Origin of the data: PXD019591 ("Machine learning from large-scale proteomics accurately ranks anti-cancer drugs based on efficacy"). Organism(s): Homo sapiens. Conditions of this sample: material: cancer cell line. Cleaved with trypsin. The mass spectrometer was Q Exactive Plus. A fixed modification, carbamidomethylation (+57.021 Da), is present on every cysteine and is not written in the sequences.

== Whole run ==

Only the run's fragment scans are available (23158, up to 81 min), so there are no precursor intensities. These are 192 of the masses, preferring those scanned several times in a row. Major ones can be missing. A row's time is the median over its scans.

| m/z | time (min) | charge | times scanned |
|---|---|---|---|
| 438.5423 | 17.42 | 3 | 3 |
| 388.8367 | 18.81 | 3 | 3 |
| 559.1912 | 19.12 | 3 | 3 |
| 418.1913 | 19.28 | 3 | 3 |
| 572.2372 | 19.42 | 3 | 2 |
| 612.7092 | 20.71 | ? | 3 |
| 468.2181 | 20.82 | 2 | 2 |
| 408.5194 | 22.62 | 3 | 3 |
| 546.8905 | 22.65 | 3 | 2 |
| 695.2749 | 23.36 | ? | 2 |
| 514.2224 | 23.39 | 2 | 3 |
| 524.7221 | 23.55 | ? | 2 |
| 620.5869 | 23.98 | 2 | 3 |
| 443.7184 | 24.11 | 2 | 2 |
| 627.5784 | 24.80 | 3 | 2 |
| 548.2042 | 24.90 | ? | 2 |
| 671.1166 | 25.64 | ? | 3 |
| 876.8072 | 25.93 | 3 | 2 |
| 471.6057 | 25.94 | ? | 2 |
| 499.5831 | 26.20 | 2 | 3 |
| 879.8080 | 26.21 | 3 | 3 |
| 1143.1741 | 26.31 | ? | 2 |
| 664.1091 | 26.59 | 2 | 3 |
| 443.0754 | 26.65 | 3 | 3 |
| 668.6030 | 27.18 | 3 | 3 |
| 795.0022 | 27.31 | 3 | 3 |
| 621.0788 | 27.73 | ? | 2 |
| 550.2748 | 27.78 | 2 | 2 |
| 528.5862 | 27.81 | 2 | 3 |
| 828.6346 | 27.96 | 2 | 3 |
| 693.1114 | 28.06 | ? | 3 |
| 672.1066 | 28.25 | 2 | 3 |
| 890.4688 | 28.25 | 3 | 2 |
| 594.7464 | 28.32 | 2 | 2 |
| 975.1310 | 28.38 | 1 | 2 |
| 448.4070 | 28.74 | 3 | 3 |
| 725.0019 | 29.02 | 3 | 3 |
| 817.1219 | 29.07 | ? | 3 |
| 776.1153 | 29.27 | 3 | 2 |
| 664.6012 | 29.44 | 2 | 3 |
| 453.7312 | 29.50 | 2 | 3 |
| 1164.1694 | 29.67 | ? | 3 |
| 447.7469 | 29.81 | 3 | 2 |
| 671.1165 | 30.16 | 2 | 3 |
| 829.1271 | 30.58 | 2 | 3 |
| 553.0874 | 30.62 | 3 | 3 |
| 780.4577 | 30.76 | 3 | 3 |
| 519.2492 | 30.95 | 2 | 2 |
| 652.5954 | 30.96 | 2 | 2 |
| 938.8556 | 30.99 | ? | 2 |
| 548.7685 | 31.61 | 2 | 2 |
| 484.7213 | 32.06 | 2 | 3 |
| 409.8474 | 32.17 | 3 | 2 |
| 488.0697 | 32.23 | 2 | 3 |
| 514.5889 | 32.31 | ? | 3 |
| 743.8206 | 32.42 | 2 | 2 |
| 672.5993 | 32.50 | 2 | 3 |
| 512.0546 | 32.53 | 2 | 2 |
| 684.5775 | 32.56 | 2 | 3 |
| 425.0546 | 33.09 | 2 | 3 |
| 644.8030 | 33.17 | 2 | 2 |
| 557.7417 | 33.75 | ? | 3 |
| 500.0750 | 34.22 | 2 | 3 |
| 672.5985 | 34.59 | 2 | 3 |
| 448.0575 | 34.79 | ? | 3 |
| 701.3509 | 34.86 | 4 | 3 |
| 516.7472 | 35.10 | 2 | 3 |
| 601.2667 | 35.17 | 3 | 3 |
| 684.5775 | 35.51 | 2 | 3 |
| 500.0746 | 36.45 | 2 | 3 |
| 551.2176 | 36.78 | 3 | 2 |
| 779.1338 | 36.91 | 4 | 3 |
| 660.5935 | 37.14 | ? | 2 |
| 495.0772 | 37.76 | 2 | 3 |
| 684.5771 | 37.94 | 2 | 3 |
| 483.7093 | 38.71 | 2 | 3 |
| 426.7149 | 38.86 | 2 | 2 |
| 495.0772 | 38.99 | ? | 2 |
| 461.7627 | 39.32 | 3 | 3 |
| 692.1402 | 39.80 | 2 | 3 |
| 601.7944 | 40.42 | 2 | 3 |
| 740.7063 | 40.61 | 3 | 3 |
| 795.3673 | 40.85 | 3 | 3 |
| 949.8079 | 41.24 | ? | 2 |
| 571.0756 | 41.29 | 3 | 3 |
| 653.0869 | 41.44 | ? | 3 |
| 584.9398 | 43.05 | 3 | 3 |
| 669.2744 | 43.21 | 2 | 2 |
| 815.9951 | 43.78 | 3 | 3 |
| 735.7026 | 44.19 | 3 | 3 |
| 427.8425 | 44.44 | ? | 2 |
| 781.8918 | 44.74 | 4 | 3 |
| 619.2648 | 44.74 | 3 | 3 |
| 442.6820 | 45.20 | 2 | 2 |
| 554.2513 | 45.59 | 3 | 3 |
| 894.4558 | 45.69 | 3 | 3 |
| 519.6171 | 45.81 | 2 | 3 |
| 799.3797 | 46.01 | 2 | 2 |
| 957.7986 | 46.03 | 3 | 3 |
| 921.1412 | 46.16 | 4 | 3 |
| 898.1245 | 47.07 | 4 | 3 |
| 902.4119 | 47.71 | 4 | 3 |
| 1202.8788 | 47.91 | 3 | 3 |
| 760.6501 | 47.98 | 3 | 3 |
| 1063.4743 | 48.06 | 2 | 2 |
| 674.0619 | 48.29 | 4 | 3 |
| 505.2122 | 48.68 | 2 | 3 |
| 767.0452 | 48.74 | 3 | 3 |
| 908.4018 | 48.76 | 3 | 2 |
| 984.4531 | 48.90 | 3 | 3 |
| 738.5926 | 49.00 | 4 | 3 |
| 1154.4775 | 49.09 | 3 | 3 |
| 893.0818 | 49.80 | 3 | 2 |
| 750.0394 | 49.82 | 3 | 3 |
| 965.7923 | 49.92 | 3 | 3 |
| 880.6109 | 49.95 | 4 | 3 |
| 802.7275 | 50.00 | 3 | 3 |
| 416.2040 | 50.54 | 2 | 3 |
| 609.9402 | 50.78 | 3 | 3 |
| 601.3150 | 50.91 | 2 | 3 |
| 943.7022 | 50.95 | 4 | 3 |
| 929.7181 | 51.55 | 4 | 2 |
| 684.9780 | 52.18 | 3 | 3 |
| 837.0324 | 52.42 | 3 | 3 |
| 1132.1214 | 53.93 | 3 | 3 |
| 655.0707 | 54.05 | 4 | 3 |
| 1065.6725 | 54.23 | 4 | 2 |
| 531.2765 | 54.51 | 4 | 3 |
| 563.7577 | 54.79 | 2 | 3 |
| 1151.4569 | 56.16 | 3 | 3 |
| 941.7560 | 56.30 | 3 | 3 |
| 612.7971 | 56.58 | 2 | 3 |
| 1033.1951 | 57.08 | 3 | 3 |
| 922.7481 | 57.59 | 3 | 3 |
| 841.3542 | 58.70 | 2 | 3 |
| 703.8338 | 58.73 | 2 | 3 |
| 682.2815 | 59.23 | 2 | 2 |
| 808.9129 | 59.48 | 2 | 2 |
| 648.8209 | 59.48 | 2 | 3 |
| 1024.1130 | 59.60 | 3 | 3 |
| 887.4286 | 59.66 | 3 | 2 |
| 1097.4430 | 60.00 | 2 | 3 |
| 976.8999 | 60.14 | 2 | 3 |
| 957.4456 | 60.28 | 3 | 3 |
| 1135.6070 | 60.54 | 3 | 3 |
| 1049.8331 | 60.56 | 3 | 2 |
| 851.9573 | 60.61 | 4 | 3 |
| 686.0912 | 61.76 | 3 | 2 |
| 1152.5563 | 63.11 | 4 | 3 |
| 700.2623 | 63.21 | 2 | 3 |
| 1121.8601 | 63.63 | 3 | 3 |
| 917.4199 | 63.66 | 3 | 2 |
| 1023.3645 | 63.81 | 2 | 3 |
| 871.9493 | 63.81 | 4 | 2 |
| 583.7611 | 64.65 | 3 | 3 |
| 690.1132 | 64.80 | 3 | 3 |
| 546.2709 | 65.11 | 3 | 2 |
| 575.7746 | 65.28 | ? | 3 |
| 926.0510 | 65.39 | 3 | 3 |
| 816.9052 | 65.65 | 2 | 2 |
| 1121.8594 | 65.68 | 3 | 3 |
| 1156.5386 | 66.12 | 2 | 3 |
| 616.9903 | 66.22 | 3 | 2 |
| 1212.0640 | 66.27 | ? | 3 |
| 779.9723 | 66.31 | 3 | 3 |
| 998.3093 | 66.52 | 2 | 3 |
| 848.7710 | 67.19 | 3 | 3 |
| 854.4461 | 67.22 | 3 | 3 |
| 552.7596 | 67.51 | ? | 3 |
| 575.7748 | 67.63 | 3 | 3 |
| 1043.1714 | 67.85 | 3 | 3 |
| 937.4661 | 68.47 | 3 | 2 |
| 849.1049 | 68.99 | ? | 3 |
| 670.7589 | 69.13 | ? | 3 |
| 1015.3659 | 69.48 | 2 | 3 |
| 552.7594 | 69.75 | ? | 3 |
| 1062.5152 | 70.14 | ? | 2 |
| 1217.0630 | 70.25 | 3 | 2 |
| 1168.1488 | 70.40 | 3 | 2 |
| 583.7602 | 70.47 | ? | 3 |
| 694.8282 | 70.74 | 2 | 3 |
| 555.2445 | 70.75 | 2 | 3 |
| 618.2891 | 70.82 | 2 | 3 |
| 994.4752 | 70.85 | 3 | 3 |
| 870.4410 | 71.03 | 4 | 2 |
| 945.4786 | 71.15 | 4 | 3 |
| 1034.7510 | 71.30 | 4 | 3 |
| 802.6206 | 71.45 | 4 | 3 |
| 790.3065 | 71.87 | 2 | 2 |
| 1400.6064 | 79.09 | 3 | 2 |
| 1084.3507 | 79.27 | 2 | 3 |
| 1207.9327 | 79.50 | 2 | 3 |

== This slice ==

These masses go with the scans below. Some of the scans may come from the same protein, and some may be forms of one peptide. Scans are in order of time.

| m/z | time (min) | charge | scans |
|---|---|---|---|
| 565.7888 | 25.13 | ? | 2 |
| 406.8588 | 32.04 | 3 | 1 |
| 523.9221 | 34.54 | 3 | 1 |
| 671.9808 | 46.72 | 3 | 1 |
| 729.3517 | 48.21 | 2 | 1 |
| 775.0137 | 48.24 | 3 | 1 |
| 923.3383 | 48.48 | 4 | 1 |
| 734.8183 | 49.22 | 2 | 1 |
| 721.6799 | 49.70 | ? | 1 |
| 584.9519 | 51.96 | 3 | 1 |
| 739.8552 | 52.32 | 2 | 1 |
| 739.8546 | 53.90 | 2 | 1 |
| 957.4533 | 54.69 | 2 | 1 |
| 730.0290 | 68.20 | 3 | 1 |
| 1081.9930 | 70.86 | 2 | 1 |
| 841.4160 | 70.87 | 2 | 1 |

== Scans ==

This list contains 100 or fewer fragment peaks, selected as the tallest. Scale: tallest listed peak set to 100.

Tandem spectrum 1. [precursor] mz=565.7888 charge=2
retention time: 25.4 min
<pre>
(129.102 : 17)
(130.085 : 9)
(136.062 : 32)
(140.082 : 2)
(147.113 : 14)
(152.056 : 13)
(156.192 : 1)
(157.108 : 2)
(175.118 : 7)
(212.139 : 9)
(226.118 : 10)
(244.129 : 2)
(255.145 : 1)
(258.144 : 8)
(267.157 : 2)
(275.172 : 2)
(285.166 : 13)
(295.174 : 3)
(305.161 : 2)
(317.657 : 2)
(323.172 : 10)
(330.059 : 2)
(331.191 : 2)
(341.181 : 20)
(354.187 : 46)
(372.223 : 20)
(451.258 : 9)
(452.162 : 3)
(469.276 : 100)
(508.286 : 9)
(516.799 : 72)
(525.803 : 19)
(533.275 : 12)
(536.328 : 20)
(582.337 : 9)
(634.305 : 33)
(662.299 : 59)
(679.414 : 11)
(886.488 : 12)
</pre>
First choice: RQS(ph)PLPPQK (firm, 99%)
Marked peaks: 147.113 -> y1 | 275.172 -> y2 | 372.223 -> y3 | 469.276 -> y4 | 679.414 -> y6 | 285.166 -> b2 | 452.162 -> b3 | 662.299 -> b5 | 129.102 -> y1-H2O | 130.085 -> y1-NH3 | 258.144 -> y2-NH3 | 267.157 -> b2-H2O | 354.187 -> b3-H3PO4 | 331.191 -> b6-H3PO4²⁺ | 886.488 -> b8-H3PO4 | 634.305 -> a5 | 516.799 -> parent-H3PO4²⁺ | 226.118 -> int(PQ) | 323.172 -> int(PPQ)

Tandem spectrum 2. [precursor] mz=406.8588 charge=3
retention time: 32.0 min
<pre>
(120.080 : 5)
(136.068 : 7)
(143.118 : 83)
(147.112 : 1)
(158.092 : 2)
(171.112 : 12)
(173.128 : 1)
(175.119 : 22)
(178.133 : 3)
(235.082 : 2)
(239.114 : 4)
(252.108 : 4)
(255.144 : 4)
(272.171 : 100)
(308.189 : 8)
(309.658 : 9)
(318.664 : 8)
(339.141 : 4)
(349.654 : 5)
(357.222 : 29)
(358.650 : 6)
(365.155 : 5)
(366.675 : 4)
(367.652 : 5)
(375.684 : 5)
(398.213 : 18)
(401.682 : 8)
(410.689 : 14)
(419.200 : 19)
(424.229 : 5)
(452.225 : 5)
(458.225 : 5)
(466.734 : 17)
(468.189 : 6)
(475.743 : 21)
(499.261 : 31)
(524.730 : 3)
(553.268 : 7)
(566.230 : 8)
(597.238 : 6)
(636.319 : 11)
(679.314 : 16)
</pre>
First choice: GLLSNHTGS(ph)PR (firm, 98%)
Marked peaks: 175.119 -> y1 | 272.171 -> y2 | 597.238 -> y5 | 367.652 -> y6²⁺ | 468.189 -> y8²⁺ | 524.730 -> y9²⁺ | 171.112 -> b2 | 158.092 -> y1-NH3 | 255.144 -> y2-NH3 | 398.213 -> y4-H3PO4 | 499.261 -> y5-H3PO4 | 636.319 -> y6-H3PO4 | 318.664 -> y6-H3PO4²⁺ | 358.650 -> y6-H2O²⁺ | 375.684 -> y7-H3PO4²⁺ | 419.200 -> y8-H3PO4²⁺ | 475.743 -> y9-H3PO4²⁺ | 143.118 -> a2 | 239.114 -> int(HT) | 252.108 -> int(NH) | 339.141 -> int(SNH) | 452.225 -> int(LSNH)

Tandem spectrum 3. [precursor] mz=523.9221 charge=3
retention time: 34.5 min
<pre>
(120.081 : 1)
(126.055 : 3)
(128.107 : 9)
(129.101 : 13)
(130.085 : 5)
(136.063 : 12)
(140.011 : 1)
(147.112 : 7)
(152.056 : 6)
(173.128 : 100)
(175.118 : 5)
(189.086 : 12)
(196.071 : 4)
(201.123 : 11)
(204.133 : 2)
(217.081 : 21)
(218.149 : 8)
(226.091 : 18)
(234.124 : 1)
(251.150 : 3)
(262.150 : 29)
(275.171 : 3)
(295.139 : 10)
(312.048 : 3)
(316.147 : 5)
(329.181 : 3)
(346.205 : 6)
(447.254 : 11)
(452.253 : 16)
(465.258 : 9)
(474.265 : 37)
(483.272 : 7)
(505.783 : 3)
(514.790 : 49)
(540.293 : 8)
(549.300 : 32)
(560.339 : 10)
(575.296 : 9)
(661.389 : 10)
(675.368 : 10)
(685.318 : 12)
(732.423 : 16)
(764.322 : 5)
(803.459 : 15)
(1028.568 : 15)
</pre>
First choice: SISSS(ph)PQKDLTQAK (good, 90%) or SIS(ph)SSPQKDLTQAK (speculative, 5%)
The doubt is over which residue is modified.
Marked peaks, taking the likeliest candidate: 147.112 -> y1 | 218.149 -> y2 | 346.205 -> y3 | 447.254 -> y4 | 560.339 -> y5 | 675.368 -> y6 | 803.459 -> y7 | 1028.568 -> y9 | 514.790 -> y9²⁺ | 685.318 -> y12²⁺ | 201.123 -> b2 | 129.101 -> y1-H2O | 130.085 -> y1-NH3 | 329.181 -> y3-NH3 | 505.783 -> y9-H2O²⁺ | 549.300 -> y10-H3PO4²⁺ | 173.128 -> a2

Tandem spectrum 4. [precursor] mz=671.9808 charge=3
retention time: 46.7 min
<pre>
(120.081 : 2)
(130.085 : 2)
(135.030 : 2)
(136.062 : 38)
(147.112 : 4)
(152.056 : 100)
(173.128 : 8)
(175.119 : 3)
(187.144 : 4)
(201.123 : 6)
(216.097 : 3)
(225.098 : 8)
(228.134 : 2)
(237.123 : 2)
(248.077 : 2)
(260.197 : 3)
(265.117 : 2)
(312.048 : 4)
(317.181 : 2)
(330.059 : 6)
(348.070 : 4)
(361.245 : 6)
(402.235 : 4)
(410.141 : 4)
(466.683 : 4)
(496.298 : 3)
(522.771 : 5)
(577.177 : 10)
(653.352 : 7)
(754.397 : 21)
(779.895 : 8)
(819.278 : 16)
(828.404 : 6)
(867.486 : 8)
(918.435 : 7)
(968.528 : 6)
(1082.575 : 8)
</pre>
First choice: HSS(ph)GQQNLNTITYETLK (good, 90%) or HS(ph)SGQQNLNTITYETLK (speculative, 5%)
The doubt is over which residue is modified.
Marked peaks, taking the likeliest candidate: 147.112 -> y1 | 260.197 -> y2 | 361.245 -> y3 | 653.352 -> y5 | 754.397 -> y6 | 867.486 -> y7 | 968.528 -> y8 | 1082.575 -> y9 | 225.098 -> b2 | 577.177 -> b5 | 819.278 -> b7 | 410.141 -> b7²⁺ | 466.683 -> b8²⁺ | 130.085 -> y1-NH3

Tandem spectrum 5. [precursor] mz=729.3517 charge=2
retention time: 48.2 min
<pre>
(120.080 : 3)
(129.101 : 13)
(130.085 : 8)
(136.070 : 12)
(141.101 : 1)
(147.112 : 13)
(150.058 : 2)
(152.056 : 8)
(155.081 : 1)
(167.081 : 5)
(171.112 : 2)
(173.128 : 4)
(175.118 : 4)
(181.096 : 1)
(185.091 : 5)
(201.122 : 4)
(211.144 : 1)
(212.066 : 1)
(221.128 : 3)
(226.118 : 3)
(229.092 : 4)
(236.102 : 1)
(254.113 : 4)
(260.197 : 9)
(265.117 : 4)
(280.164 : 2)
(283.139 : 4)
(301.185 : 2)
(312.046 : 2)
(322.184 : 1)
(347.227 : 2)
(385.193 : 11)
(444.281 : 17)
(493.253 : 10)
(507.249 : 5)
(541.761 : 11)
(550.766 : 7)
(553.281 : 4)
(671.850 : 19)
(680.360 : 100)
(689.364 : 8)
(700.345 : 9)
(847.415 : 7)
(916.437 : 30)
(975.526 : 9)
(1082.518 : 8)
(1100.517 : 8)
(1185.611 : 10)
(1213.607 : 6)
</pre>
First choice: NNRPAFFS(ph)PSLK (firm, 99%)
Marked peaks: 147.112 -> y1 | 260.197 -> y2 | 347.227 -> y3 | 444.281 -> y4 | 229.092 -> b2 | 385.193 -> b3 | 553.281 -> b5 | 700.345 -> b6 | 847.415 -> b7 | 129.101 -> y1-H2O | 130.085 -> y1-NH3 | 975.526 -> y9-H3PO4 | 212.066 -> b2-NH3 | 916.437 -> b8-H3PO4 | 507.249 -> b9-H3PO4²⁺ | 1100.517 -> b10-H3PO4 | 550.766 -> b10-H3PO4²⁺ | 1213.607 -> b11-H3PO4 | 680.360 -> parent-H3PO4²⁺ | 167.081 -> int(PS-H2O) | 173.128 -> int(SL-CO) | 185.091 -> int(PS) | 201.122 -> int(SL) | 120.080 -> imm. F

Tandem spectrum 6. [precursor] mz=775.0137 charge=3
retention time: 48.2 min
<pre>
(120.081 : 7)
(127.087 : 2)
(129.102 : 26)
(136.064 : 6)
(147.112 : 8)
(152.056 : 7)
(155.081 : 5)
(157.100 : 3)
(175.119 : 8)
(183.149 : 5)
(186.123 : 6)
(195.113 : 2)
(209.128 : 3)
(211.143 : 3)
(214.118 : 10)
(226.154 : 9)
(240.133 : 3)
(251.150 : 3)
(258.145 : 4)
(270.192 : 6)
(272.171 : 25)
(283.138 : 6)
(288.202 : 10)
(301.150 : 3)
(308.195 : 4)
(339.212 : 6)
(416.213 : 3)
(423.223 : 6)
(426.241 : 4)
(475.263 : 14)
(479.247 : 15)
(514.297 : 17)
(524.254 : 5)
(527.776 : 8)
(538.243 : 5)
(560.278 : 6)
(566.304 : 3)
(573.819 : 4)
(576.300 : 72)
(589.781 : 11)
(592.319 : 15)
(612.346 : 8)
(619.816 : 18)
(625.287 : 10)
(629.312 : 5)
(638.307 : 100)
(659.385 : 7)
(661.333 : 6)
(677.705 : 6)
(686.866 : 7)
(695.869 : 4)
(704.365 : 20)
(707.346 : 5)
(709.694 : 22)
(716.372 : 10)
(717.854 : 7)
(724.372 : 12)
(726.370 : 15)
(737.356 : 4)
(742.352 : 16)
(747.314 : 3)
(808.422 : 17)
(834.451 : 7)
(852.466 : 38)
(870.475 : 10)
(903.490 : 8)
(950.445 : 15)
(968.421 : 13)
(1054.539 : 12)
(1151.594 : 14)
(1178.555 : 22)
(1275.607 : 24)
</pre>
First choice: RLS(ph)SAS(ph)TGKPPLSVEDDFEK (speculative, 30%) or RLS(ph)SAST(ph)GKPPLSVEDDFEK (speculative, 20%) or RLSS(ph)AS(ph)TGKPPLSVEDDFEK (speculative, 15%) or RLSS(ph)AST(ph)GKPPLSVEDDFEK (speculative, 10%)
The doubt is over which residue is modified.
Marked peaks, taking the likeliest candidate: 147.112 -> y1 | 423.223 -> y3 | 968.421 -> y8 | 1178.555 -> y10 | 589.781 -> y10²⁺ | 1275.607 -> y11 | 638.307 -> y11²⁺ | 270.192 -> b2 | 129.102 -> y1-H2O | 258.145 -> y2-H2O | 127.087 -> b2-NH3²⁺ | 339.212 -> b3-H3PO4 | 426.241 -> b4-H3PO4 | 950.445 -> b9-H3PO4 | 524.254 -> b10-H3PO4²⁺ | 742.352 -> parent-H3PO4³⁺ | 308.195 -> int(PPL) | 120.081 -> imm. F

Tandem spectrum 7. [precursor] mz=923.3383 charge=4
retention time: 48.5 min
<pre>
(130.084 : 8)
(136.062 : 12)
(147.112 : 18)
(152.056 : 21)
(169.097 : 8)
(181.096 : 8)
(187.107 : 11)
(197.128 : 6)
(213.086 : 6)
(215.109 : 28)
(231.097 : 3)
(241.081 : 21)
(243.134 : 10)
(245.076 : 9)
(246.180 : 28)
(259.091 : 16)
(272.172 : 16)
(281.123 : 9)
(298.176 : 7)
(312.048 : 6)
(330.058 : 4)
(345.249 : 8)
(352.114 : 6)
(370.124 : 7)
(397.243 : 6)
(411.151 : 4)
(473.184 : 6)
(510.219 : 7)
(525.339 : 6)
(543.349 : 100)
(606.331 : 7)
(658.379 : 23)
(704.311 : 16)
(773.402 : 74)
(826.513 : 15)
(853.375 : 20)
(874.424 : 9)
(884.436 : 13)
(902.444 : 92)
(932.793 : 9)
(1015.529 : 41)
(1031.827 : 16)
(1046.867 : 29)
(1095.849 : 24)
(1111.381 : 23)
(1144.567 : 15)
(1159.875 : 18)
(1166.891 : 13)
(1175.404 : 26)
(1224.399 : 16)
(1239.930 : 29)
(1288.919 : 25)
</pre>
First choice: VDEEDS(ph)DEESHHDEMS(ph)EQEEELEDDPTVVK (speculative, 35%) or VDEEDSDEES(ph)HHDEMS(ph)EQEEELEDDPTVVK (speculative, 35%) or VDEEDS(ph)DEES(ph)HHDEMSEQEEELEDDPTVVK (speculative, 20%)
The doubt is over which residue is modified.
Marked peaks, taking the likeliest candidate: 147.112 -> y1 | 246.180 -> y2 | 345.249 -> y3 | 543.349 -> y5 | 658.379 -> y6 | 773.402 -> y7 | 902.444 -> y8 | 1015.529 -> y9 | 1144.567 -> y10 | 473.184 -> b4 | 932.793 -> b15²⁺ | 130.084 -> y1-NH3 | 525.339 -> y5-H2O | 884.436 -> y8-H2O | 1031.827 -> b17-H3PO4²⁺ | 1095.849 -> b18-H3PO4²⁺ | 187.107 -> a2 | 213.086 -> int(DP) | 231.097 -> int(EE-CO) | 241.081 -> int(EE-H2O) | 243.134 -> int(EL) | 245.076 -> int(DE) | 259.091 -> int(EE) | 298.176 -> int(PTV) | 397.243 -> int(PTVV)

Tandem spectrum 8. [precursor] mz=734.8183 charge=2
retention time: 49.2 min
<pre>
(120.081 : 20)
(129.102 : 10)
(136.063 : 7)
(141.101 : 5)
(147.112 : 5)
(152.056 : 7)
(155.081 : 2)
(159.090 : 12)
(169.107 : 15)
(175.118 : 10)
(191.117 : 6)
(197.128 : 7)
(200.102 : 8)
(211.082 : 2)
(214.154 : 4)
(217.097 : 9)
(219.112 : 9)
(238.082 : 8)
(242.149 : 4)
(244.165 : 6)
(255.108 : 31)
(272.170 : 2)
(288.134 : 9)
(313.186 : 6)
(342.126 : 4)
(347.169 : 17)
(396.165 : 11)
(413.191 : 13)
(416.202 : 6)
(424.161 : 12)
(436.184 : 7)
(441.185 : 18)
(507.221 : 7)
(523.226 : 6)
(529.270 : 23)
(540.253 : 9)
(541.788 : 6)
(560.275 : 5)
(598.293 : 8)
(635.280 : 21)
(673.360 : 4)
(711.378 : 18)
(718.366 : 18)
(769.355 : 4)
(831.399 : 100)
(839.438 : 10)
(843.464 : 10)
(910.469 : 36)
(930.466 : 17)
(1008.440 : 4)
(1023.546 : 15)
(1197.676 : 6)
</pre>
First choice: T(ph)NGWVPVGAACEK (firm, 99%)
Marked peaks: 147.112 -> y1 | 436.184 -> y3 | 507.221 -> y4 | 635.280 -> y6 | 831.399 -> y8 | 416.202 -> y8²⁺ | 930.466 -> y9 | 129.102 -> y1-H2O | 255.108 -> b3-H3PO4 | 441.185 -> b4-H3PO4 | 540.253 -> b5-H3PO4 | 200.102 -> int(GAA) | 159.090 -> imm. W

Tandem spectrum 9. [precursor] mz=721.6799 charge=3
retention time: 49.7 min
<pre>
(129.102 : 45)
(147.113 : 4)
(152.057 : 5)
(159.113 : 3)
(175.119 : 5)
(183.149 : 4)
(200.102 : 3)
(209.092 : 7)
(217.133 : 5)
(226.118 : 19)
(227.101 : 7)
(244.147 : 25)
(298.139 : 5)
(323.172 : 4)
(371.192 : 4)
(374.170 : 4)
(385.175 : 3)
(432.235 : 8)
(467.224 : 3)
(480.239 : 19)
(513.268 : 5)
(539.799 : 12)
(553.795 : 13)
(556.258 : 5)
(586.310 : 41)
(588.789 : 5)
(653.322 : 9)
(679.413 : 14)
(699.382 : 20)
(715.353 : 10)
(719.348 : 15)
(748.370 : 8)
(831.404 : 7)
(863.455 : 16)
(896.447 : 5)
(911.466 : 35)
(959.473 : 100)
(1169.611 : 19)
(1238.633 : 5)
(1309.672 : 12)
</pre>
First choice: KDPEASKAS(ph)PLPFEPWQR (good, 90%)
Marked peaks: 175.119 -> y1 | 586.310 -> y4 | 715.353 -> y5 | 959.473 -> y7 | 480.239 -> y7²⁺ | 1169.611 -> y9 | 1238.633 -> y10-H3PO4 | 1309.672 -> y11-H3PO4 | 911.466 -> y16-H3PO4²⁺ | 226.118 -> b2-H2O | 227.101 -> b2-NH3 | 323.172 -> b3-H2O | 896.447 -> b9-H3PO4 | 553.795 -> b11-H3PO4²⁺ | 298.139 -> int(PEA) | 374.170 -> int(PFE) | 385.175 -> int(PEAS) | 513.268 -> int(PEASK)

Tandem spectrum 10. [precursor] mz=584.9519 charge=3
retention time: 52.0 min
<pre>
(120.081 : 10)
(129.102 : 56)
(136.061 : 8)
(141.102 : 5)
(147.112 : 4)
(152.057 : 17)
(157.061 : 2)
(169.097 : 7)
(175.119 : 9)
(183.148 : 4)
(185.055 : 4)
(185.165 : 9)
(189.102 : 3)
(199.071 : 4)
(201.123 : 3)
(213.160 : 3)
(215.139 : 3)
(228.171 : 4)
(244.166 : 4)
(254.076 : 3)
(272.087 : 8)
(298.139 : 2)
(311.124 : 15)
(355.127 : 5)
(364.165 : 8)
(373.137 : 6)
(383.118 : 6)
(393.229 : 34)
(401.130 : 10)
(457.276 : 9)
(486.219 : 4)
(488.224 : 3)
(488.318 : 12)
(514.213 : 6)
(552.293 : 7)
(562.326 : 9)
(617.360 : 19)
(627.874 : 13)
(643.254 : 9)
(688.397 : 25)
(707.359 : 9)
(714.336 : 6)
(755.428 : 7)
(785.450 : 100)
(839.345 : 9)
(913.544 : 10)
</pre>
First choice: S(ph)DSELEVKPAESLLR (fair, 80%) or SDS(ph)ELEVKPAESLLR (speculative, 15%)
The doubt is over which residue is modified.
Marked peaks, taking the likeliest candidate: 175.119 -> y1 | 488.318 -> y4 | 617.360 -> y5 | 688.397 -> y6 | 785.450 -> y7 | 393.229 -> y7²⁺ | 913.544 -> y8 | 457.276 -> y8²⁺ | 627.874 -> y11²⁺ | 562.326 -> y10-H2O²⁺ | 185.055 -> b2-H3PO4 | 272.087 -> b3-H3PO4 | 401.130 -> b4-H3PO4 | 514.213 -> b5-H3PO4 | 643.254 -> b6-H3PO4 | 552.293 -> parent-H3PO4³⁺ | 141.102 -> int(PA-CO) | 169.097 -> int(PA) | 201.123 -> int(SL) | 228.171 -> int(VK) | 298.139 -> int(PAE)

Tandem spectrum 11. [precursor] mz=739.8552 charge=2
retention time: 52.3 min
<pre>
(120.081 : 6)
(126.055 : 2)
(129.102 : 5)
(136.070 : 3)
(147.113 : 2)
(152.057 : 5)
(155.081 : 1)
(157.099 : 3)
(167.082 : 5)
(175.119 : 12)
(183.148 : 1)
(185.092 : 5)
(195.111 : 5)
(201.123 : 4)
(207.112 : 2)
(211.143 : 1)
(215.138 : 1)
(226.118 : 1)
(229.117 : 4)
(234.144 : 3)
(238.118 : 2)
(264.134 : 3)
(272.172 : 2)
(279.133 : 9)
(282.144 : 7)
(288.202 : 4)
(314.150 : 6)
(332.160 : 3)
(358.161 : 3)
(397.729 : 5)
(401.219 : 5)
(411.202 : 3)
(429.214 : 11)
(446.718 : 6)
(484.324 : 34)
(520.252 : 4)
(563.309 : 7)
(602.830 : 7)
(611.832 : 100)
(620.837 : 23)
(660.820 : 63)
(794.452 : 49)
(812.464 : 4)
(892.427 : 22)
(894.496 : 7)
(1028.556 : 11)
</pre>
First choice: ASPPSFPSGS(ph)PVLR (fair, 65%) or ASPPSFPS(ph)GSPVLR (speculative, 30%)
The doubt is over which residue is modified.
Marked peaks, taking the likeliest candidate: 175.119 -> y1 | 288.202 -> y2 | 484.324 -> y4 | 892.427 -> y8 | 446.718 -> y8²⁺ | 520.252 -> y9²⁺ | 660.820 -> y12²⁺ | 794.452 -> y8-H3PO4 | 397.729 -> y8-H3PO4²⁺ | 1028.556 -> y10-H3PO4 | 563.309 -> y11-H3PO4²⁺ | 611.832 -> y12-H3PO4²⁺ | 238.118 -> b3-H2O | 157.099 -> int(SP-CO) | 167.082 -> int(SP-H2O) | 185.092 -> int(SP) | 195.111 -> int(PP) | 264.134 -> int(SPP-H2O) | 282.144 -> int(SPP) | 314.150 -> int(PSF-H2O) | 332.160 -> int(PSF) | 429.214 -> int(PPSF) | 120.081 -> imm. F

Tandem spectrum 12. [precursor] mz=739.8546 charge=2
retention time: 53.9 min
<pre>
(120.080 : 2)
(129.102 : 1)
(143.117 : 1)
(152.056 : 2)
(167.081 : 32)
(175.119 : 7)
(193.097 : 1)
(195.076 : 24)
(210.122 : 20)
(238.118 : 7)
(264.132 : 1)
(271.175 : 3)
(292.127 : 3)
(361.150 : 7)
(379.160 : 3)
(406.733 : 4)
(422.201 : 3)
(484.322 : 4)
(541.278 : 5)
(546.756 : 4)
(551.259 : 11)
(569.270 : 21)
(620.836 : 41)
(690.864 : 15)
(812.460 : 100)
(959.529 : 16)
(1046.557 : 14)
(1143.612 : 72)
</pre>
First choice: AS(ph)PPSFPSGSPVLR (firm, 99%)
Marked peaks: 175.119 -> y1 | 484.322 -> y4 | 812.460 -> y8 | 406.733 -> y8²⁺ | 959.529 -> y9 | 1046.557 -> y10 | 1143.612 -> y11 | 620.836 -> y12²⁺ | 271.175 -> y2-NH3 | 238.118 -> b3-H3PO4 | 422.201 -> b5-H3PO4 | 569.270 -> b6-H3PO4 | 690.864 -> parent-H3PO4²⁺ | 120.080 -> imm. F

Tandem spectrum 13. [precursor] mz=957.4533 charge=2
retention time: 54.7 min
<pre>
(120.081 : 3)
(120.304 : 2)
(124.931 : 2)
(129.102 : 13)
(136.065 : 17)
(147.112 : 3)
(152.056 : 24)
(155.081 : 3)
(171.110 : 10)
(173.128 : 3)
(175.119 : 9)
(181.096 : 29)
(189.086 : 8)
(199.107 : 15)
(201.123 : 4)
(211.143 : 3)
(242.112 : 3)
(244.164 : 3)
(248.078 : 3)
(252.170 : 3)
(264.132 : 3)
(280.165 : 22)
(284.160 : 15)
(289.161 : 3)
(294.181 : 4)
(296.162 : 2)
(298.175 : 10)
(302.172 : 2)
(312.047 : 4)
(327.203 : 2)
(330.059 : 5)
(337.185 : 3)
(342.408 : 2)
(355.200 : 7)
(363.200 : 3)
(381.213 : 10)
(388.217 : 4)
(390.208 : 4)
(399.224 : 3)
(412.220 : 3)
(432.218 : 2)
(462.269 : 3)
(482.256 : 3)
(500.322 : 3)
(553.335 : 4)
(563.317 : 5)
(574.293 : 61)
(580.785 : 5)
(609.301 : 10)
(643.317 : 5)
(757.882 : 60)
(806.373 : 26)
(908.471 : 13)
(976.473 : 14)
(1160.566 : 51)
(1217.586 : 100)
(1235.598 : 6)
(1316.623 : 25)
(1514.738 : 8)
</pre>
First choice: TSLPTVGPSGLYS(ph)PSTNR (firm, 99%)
Marked peaks: 175.119 -> y1 | 289.161 -> y2 | 390.208 -> y3 | 574.293 -> y5 | 189.086 -> b2 | 302.172 -> b3 | 399.224 -> b4 | 643.317 -> y6-H3PO4 | 806.373 -> y7-H3PO4 | 976.473 -> y9-H3PO4 | 1160.566 -> y11-H3PO4 | 580.785 -> y11-H3PO4²⁺ | 1217.586 -> y12-H3PO4 | 609.301 -> y12-H3PO4²⁺ | 1514.738 -> y15-H3PO4 | 757.882 -> y15-H3PO4²⁺ | 284.160 -> b3-H2O | 381.213 -> b4-H2O | 482.256 -> b5-H2O | 908.471 -> parent-H3PO4²⁺ | 155.081 -> int(GP) | 171.110 -> int(GL) | 173.128 -> int(SL-CO) | 181.096 -> int(PT-H2O) | 199.107 -> int(PT) | 201.123 -> int(SL) | 211.143 -> int(LP) | 242.112 -> int(GPS) | 280.165 -> int(SLP-H2O) | 298.175 -> int(SLP) | 355.200 -> int(PTVG)

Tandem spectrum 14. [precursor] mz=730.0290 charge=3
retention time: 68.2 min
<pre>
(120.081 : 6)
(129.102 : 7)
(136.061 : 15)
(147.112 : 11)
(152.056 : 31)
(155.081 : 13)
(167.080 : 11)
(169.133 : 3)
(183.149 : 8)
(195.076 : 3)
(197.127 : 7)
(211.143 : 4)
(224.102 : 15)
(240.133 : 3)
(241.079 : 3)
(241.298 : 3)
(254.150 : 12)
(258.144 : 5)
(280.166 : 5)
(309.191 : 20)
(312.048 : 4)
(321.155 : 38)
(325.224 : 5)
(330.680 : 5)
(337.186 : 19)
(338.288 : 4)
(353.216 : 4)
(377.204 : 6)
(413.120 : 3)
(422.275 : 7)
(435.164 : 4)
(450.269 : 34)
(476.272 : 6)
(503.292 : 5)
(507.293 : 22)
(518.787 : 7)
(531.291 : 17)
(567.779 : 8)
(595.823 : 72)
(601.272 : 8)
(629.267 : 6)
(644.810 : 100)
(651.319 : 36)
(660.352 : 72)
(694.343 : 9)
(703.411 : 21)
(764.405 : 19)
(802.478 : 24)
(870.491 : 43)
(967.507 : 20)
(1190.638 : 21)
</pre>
First choice: GS(ph)PLLGPVVPGPS(ph)PIPSVTEK (firm, 99%)
Marked peaks: 147.112 -> y1 | 377.204 -> y3 | 476.272 -> y4 | 660.352 -> y6 | 330.680 -> y6²⁺ | 870.491 -> y8 | 567.779 -> y10²⁺ | 644.810 -> y12²⁺ | 694.343 -> y13²⁺ | 435.164 -> b4 | 129.102 -> y1-H2O | 258.144 -> y2-H2O | 518.787 -> y10-H3PO4²⁺ | 1190.638 -> y12-H3PO4 | 595.823 -> y12-H3PO4²⁺ | 224.102 -> b3-H3PO4 | 337.186 -> b4-H3PO4 | 450.269 -> b5-H3PO4 | 507.293 -> b6-H3PO4 | 703.411 -> b8-H3PO4 | 802.478 -> b9-H3PO4 | 155.081 -> int(GP) | 169.133 -> int(PV-CO) | 183.149 -> int(PL-CO) | 197.127 -> int(PV) | 211.143 -> int(PL) | 254.150 -> int(GPV) | 353.216 -> int(GPVV) | 629.267 -> int(PGPS(ph)PI)

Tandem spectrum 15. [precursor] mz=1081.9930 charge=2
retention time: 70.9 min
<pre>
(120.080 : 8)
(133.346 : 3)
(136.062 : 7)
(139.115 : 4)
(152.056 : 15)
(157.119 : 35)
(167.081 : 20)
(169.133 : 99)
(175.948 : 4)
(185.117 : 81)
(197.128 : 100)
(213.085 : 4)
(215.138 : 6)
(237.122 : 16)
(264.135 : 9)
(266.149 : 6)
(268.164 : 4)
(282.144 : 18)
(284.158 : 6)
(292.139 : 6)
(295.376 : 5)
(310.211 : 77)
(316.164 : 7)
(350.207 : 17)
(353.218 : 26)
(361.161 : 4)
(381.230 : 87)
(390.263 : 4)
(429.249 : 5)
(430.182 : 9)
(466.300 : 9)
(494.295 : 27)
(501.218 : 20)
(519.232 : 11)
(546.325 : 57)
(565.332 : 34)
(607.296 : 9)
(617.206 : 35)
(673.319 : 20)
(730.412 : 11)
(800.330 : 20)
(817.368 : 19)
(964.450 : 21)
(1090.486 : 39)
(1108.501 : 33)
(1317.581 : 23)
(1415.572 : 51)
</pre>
First choice: ASS(ph)PGHPAFLEDGSPSPVLAF (fair, 75%) or AS(ph)SPGHPAFLEDGSPSPVLAF (speculative, 15%)
The doubt is over which residue is modified.
Marked peaks, taking the likeliest candidate: 237.122 -> y2 | 350.207 -> y3 | 546.325 -> y5 | 730.412 -> y7 | 617.206 -> b6 | 519.232 -> b6-H3PO4 | 800.330 -> b16-H2O²⁺ | 120.080 -> imm. F

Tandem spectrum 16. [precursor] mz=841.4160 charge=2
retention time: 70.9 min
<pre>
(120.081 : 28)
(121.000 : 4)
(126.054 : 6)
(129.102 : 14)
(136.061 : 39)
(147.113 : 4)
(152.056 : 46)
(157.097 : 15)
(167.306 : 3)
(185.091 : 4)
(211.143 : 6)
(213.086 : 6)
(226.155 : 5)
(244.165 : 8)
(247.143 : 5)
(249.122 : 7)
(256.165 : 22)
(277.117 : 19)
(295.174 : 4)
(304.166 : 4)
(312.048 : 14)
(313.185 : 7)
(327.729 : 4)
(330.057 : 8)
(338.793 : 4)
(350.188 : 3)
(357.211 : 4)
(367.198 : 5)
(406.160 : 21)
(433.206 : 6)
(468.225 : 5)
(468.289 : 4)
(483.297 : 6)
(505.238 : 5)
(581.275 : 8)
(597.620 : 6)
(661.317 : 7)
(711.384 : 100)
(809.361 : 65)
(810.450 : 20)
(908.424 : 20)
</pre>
First choice: VGVFEEIVPMGIS(ph)PK (firm, 99%)
Marked peaks: 147.113 -> y1 | 244.165 -> y2 | 809.361 -> y7 | 908.424 -> y8 | 157.097 -> b2 | 256.165 -> b3 | 661.317 -> b6 | 226.155 -> y2-H2O | 313.185 -> y3-H3PO4 | 711.384 -> y7-H3PO4 | 810.450 -> y8-H3PO4 | 129.102 -> a2 | 247.143 -> int(VF) | 249.122 -> int(FE-CO) | 277.117 -> int(FE) | 304.166 -> int(GVF) | 406.160 -> int(FEE) | 433.206 -> int(GVFE) | 120.081 -> imm. F

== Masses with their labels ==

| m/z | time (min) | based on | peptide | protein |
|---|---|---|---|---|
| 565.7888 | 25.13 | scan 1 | RQS(ph)PLPPQK | SET |
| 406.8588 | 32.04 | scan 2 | GLLSNHTGS(ph)PR | CHAF1A |
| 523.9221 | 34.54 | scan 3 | SISSS(ph)PQKDLTQAK (site uncertain) | UBAP2L |
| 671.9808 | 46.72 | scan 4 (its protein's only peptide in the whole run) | HSS(ph)GQQNLNTITYETLK (site uncertain) | CRCP (rests on one peptide) |
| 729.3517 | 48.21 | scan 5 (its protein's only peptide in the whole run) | NNRPAFFS(ph)PSLK | KIAA0930 (rests on one peptide) |
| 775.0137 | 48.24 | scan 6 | RLS(ph)SAS(ph)TGKPPLSVEDDFEK (only a guess) | ZC3H11A (or a close relative), if the peptide is right |
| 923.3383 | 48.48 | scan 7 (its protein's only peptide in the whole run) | VDEEDS(ph)DEESHHDEMS(ph)EQEEELEDDPTVVK (site uncertain) | MTRES1 (rests on one peptide) |
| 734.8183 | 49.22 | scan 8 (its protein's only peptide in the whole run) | T(ph)NGWVPVGAACEK | BAHD1 (rests on one peptide) |
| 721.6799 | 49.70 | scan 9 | KDPEASKAS(ph)PLPFEPWQR | FAM117A |
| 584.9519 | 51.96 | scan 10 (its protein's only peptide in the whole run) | S(ph)DSELEVKPAESLLR (site uncertain) | LPIN2 (rests on one peptide) |
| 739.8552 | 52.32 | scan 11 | ASPPSFPSGS(ph)PVLR (site uncertain) | FAM117A |
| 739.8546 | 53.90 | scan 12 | AS(ph)PPSFPSGSPVLR | FAM117A |
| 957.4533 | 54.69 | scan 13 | TSLPTVGPSGLYS(ph)PSTNR | ATF7IP |
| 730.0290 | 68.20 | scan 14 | GS(ph)PLLGPVVPGPS(ph)PIPSVTEK | CENPF |
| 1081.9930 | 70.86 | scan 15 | ASS(ph)PGHPAFLEDGSPSPVLAF (site uncertain) | FAM117A |
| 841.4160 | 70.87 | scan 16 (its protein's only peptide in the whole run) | VGVFEEIVPMGIS(ph)PK | TSTD2 (rests on one peptide) |

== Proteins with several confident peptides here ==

- Scans 9, 11, 12 and 15: 3 peptides of Protein FAM117A (FAM117A, Q9C073). These scans cover residues 192-205, 304-324 and 420-437 of its 453 residues.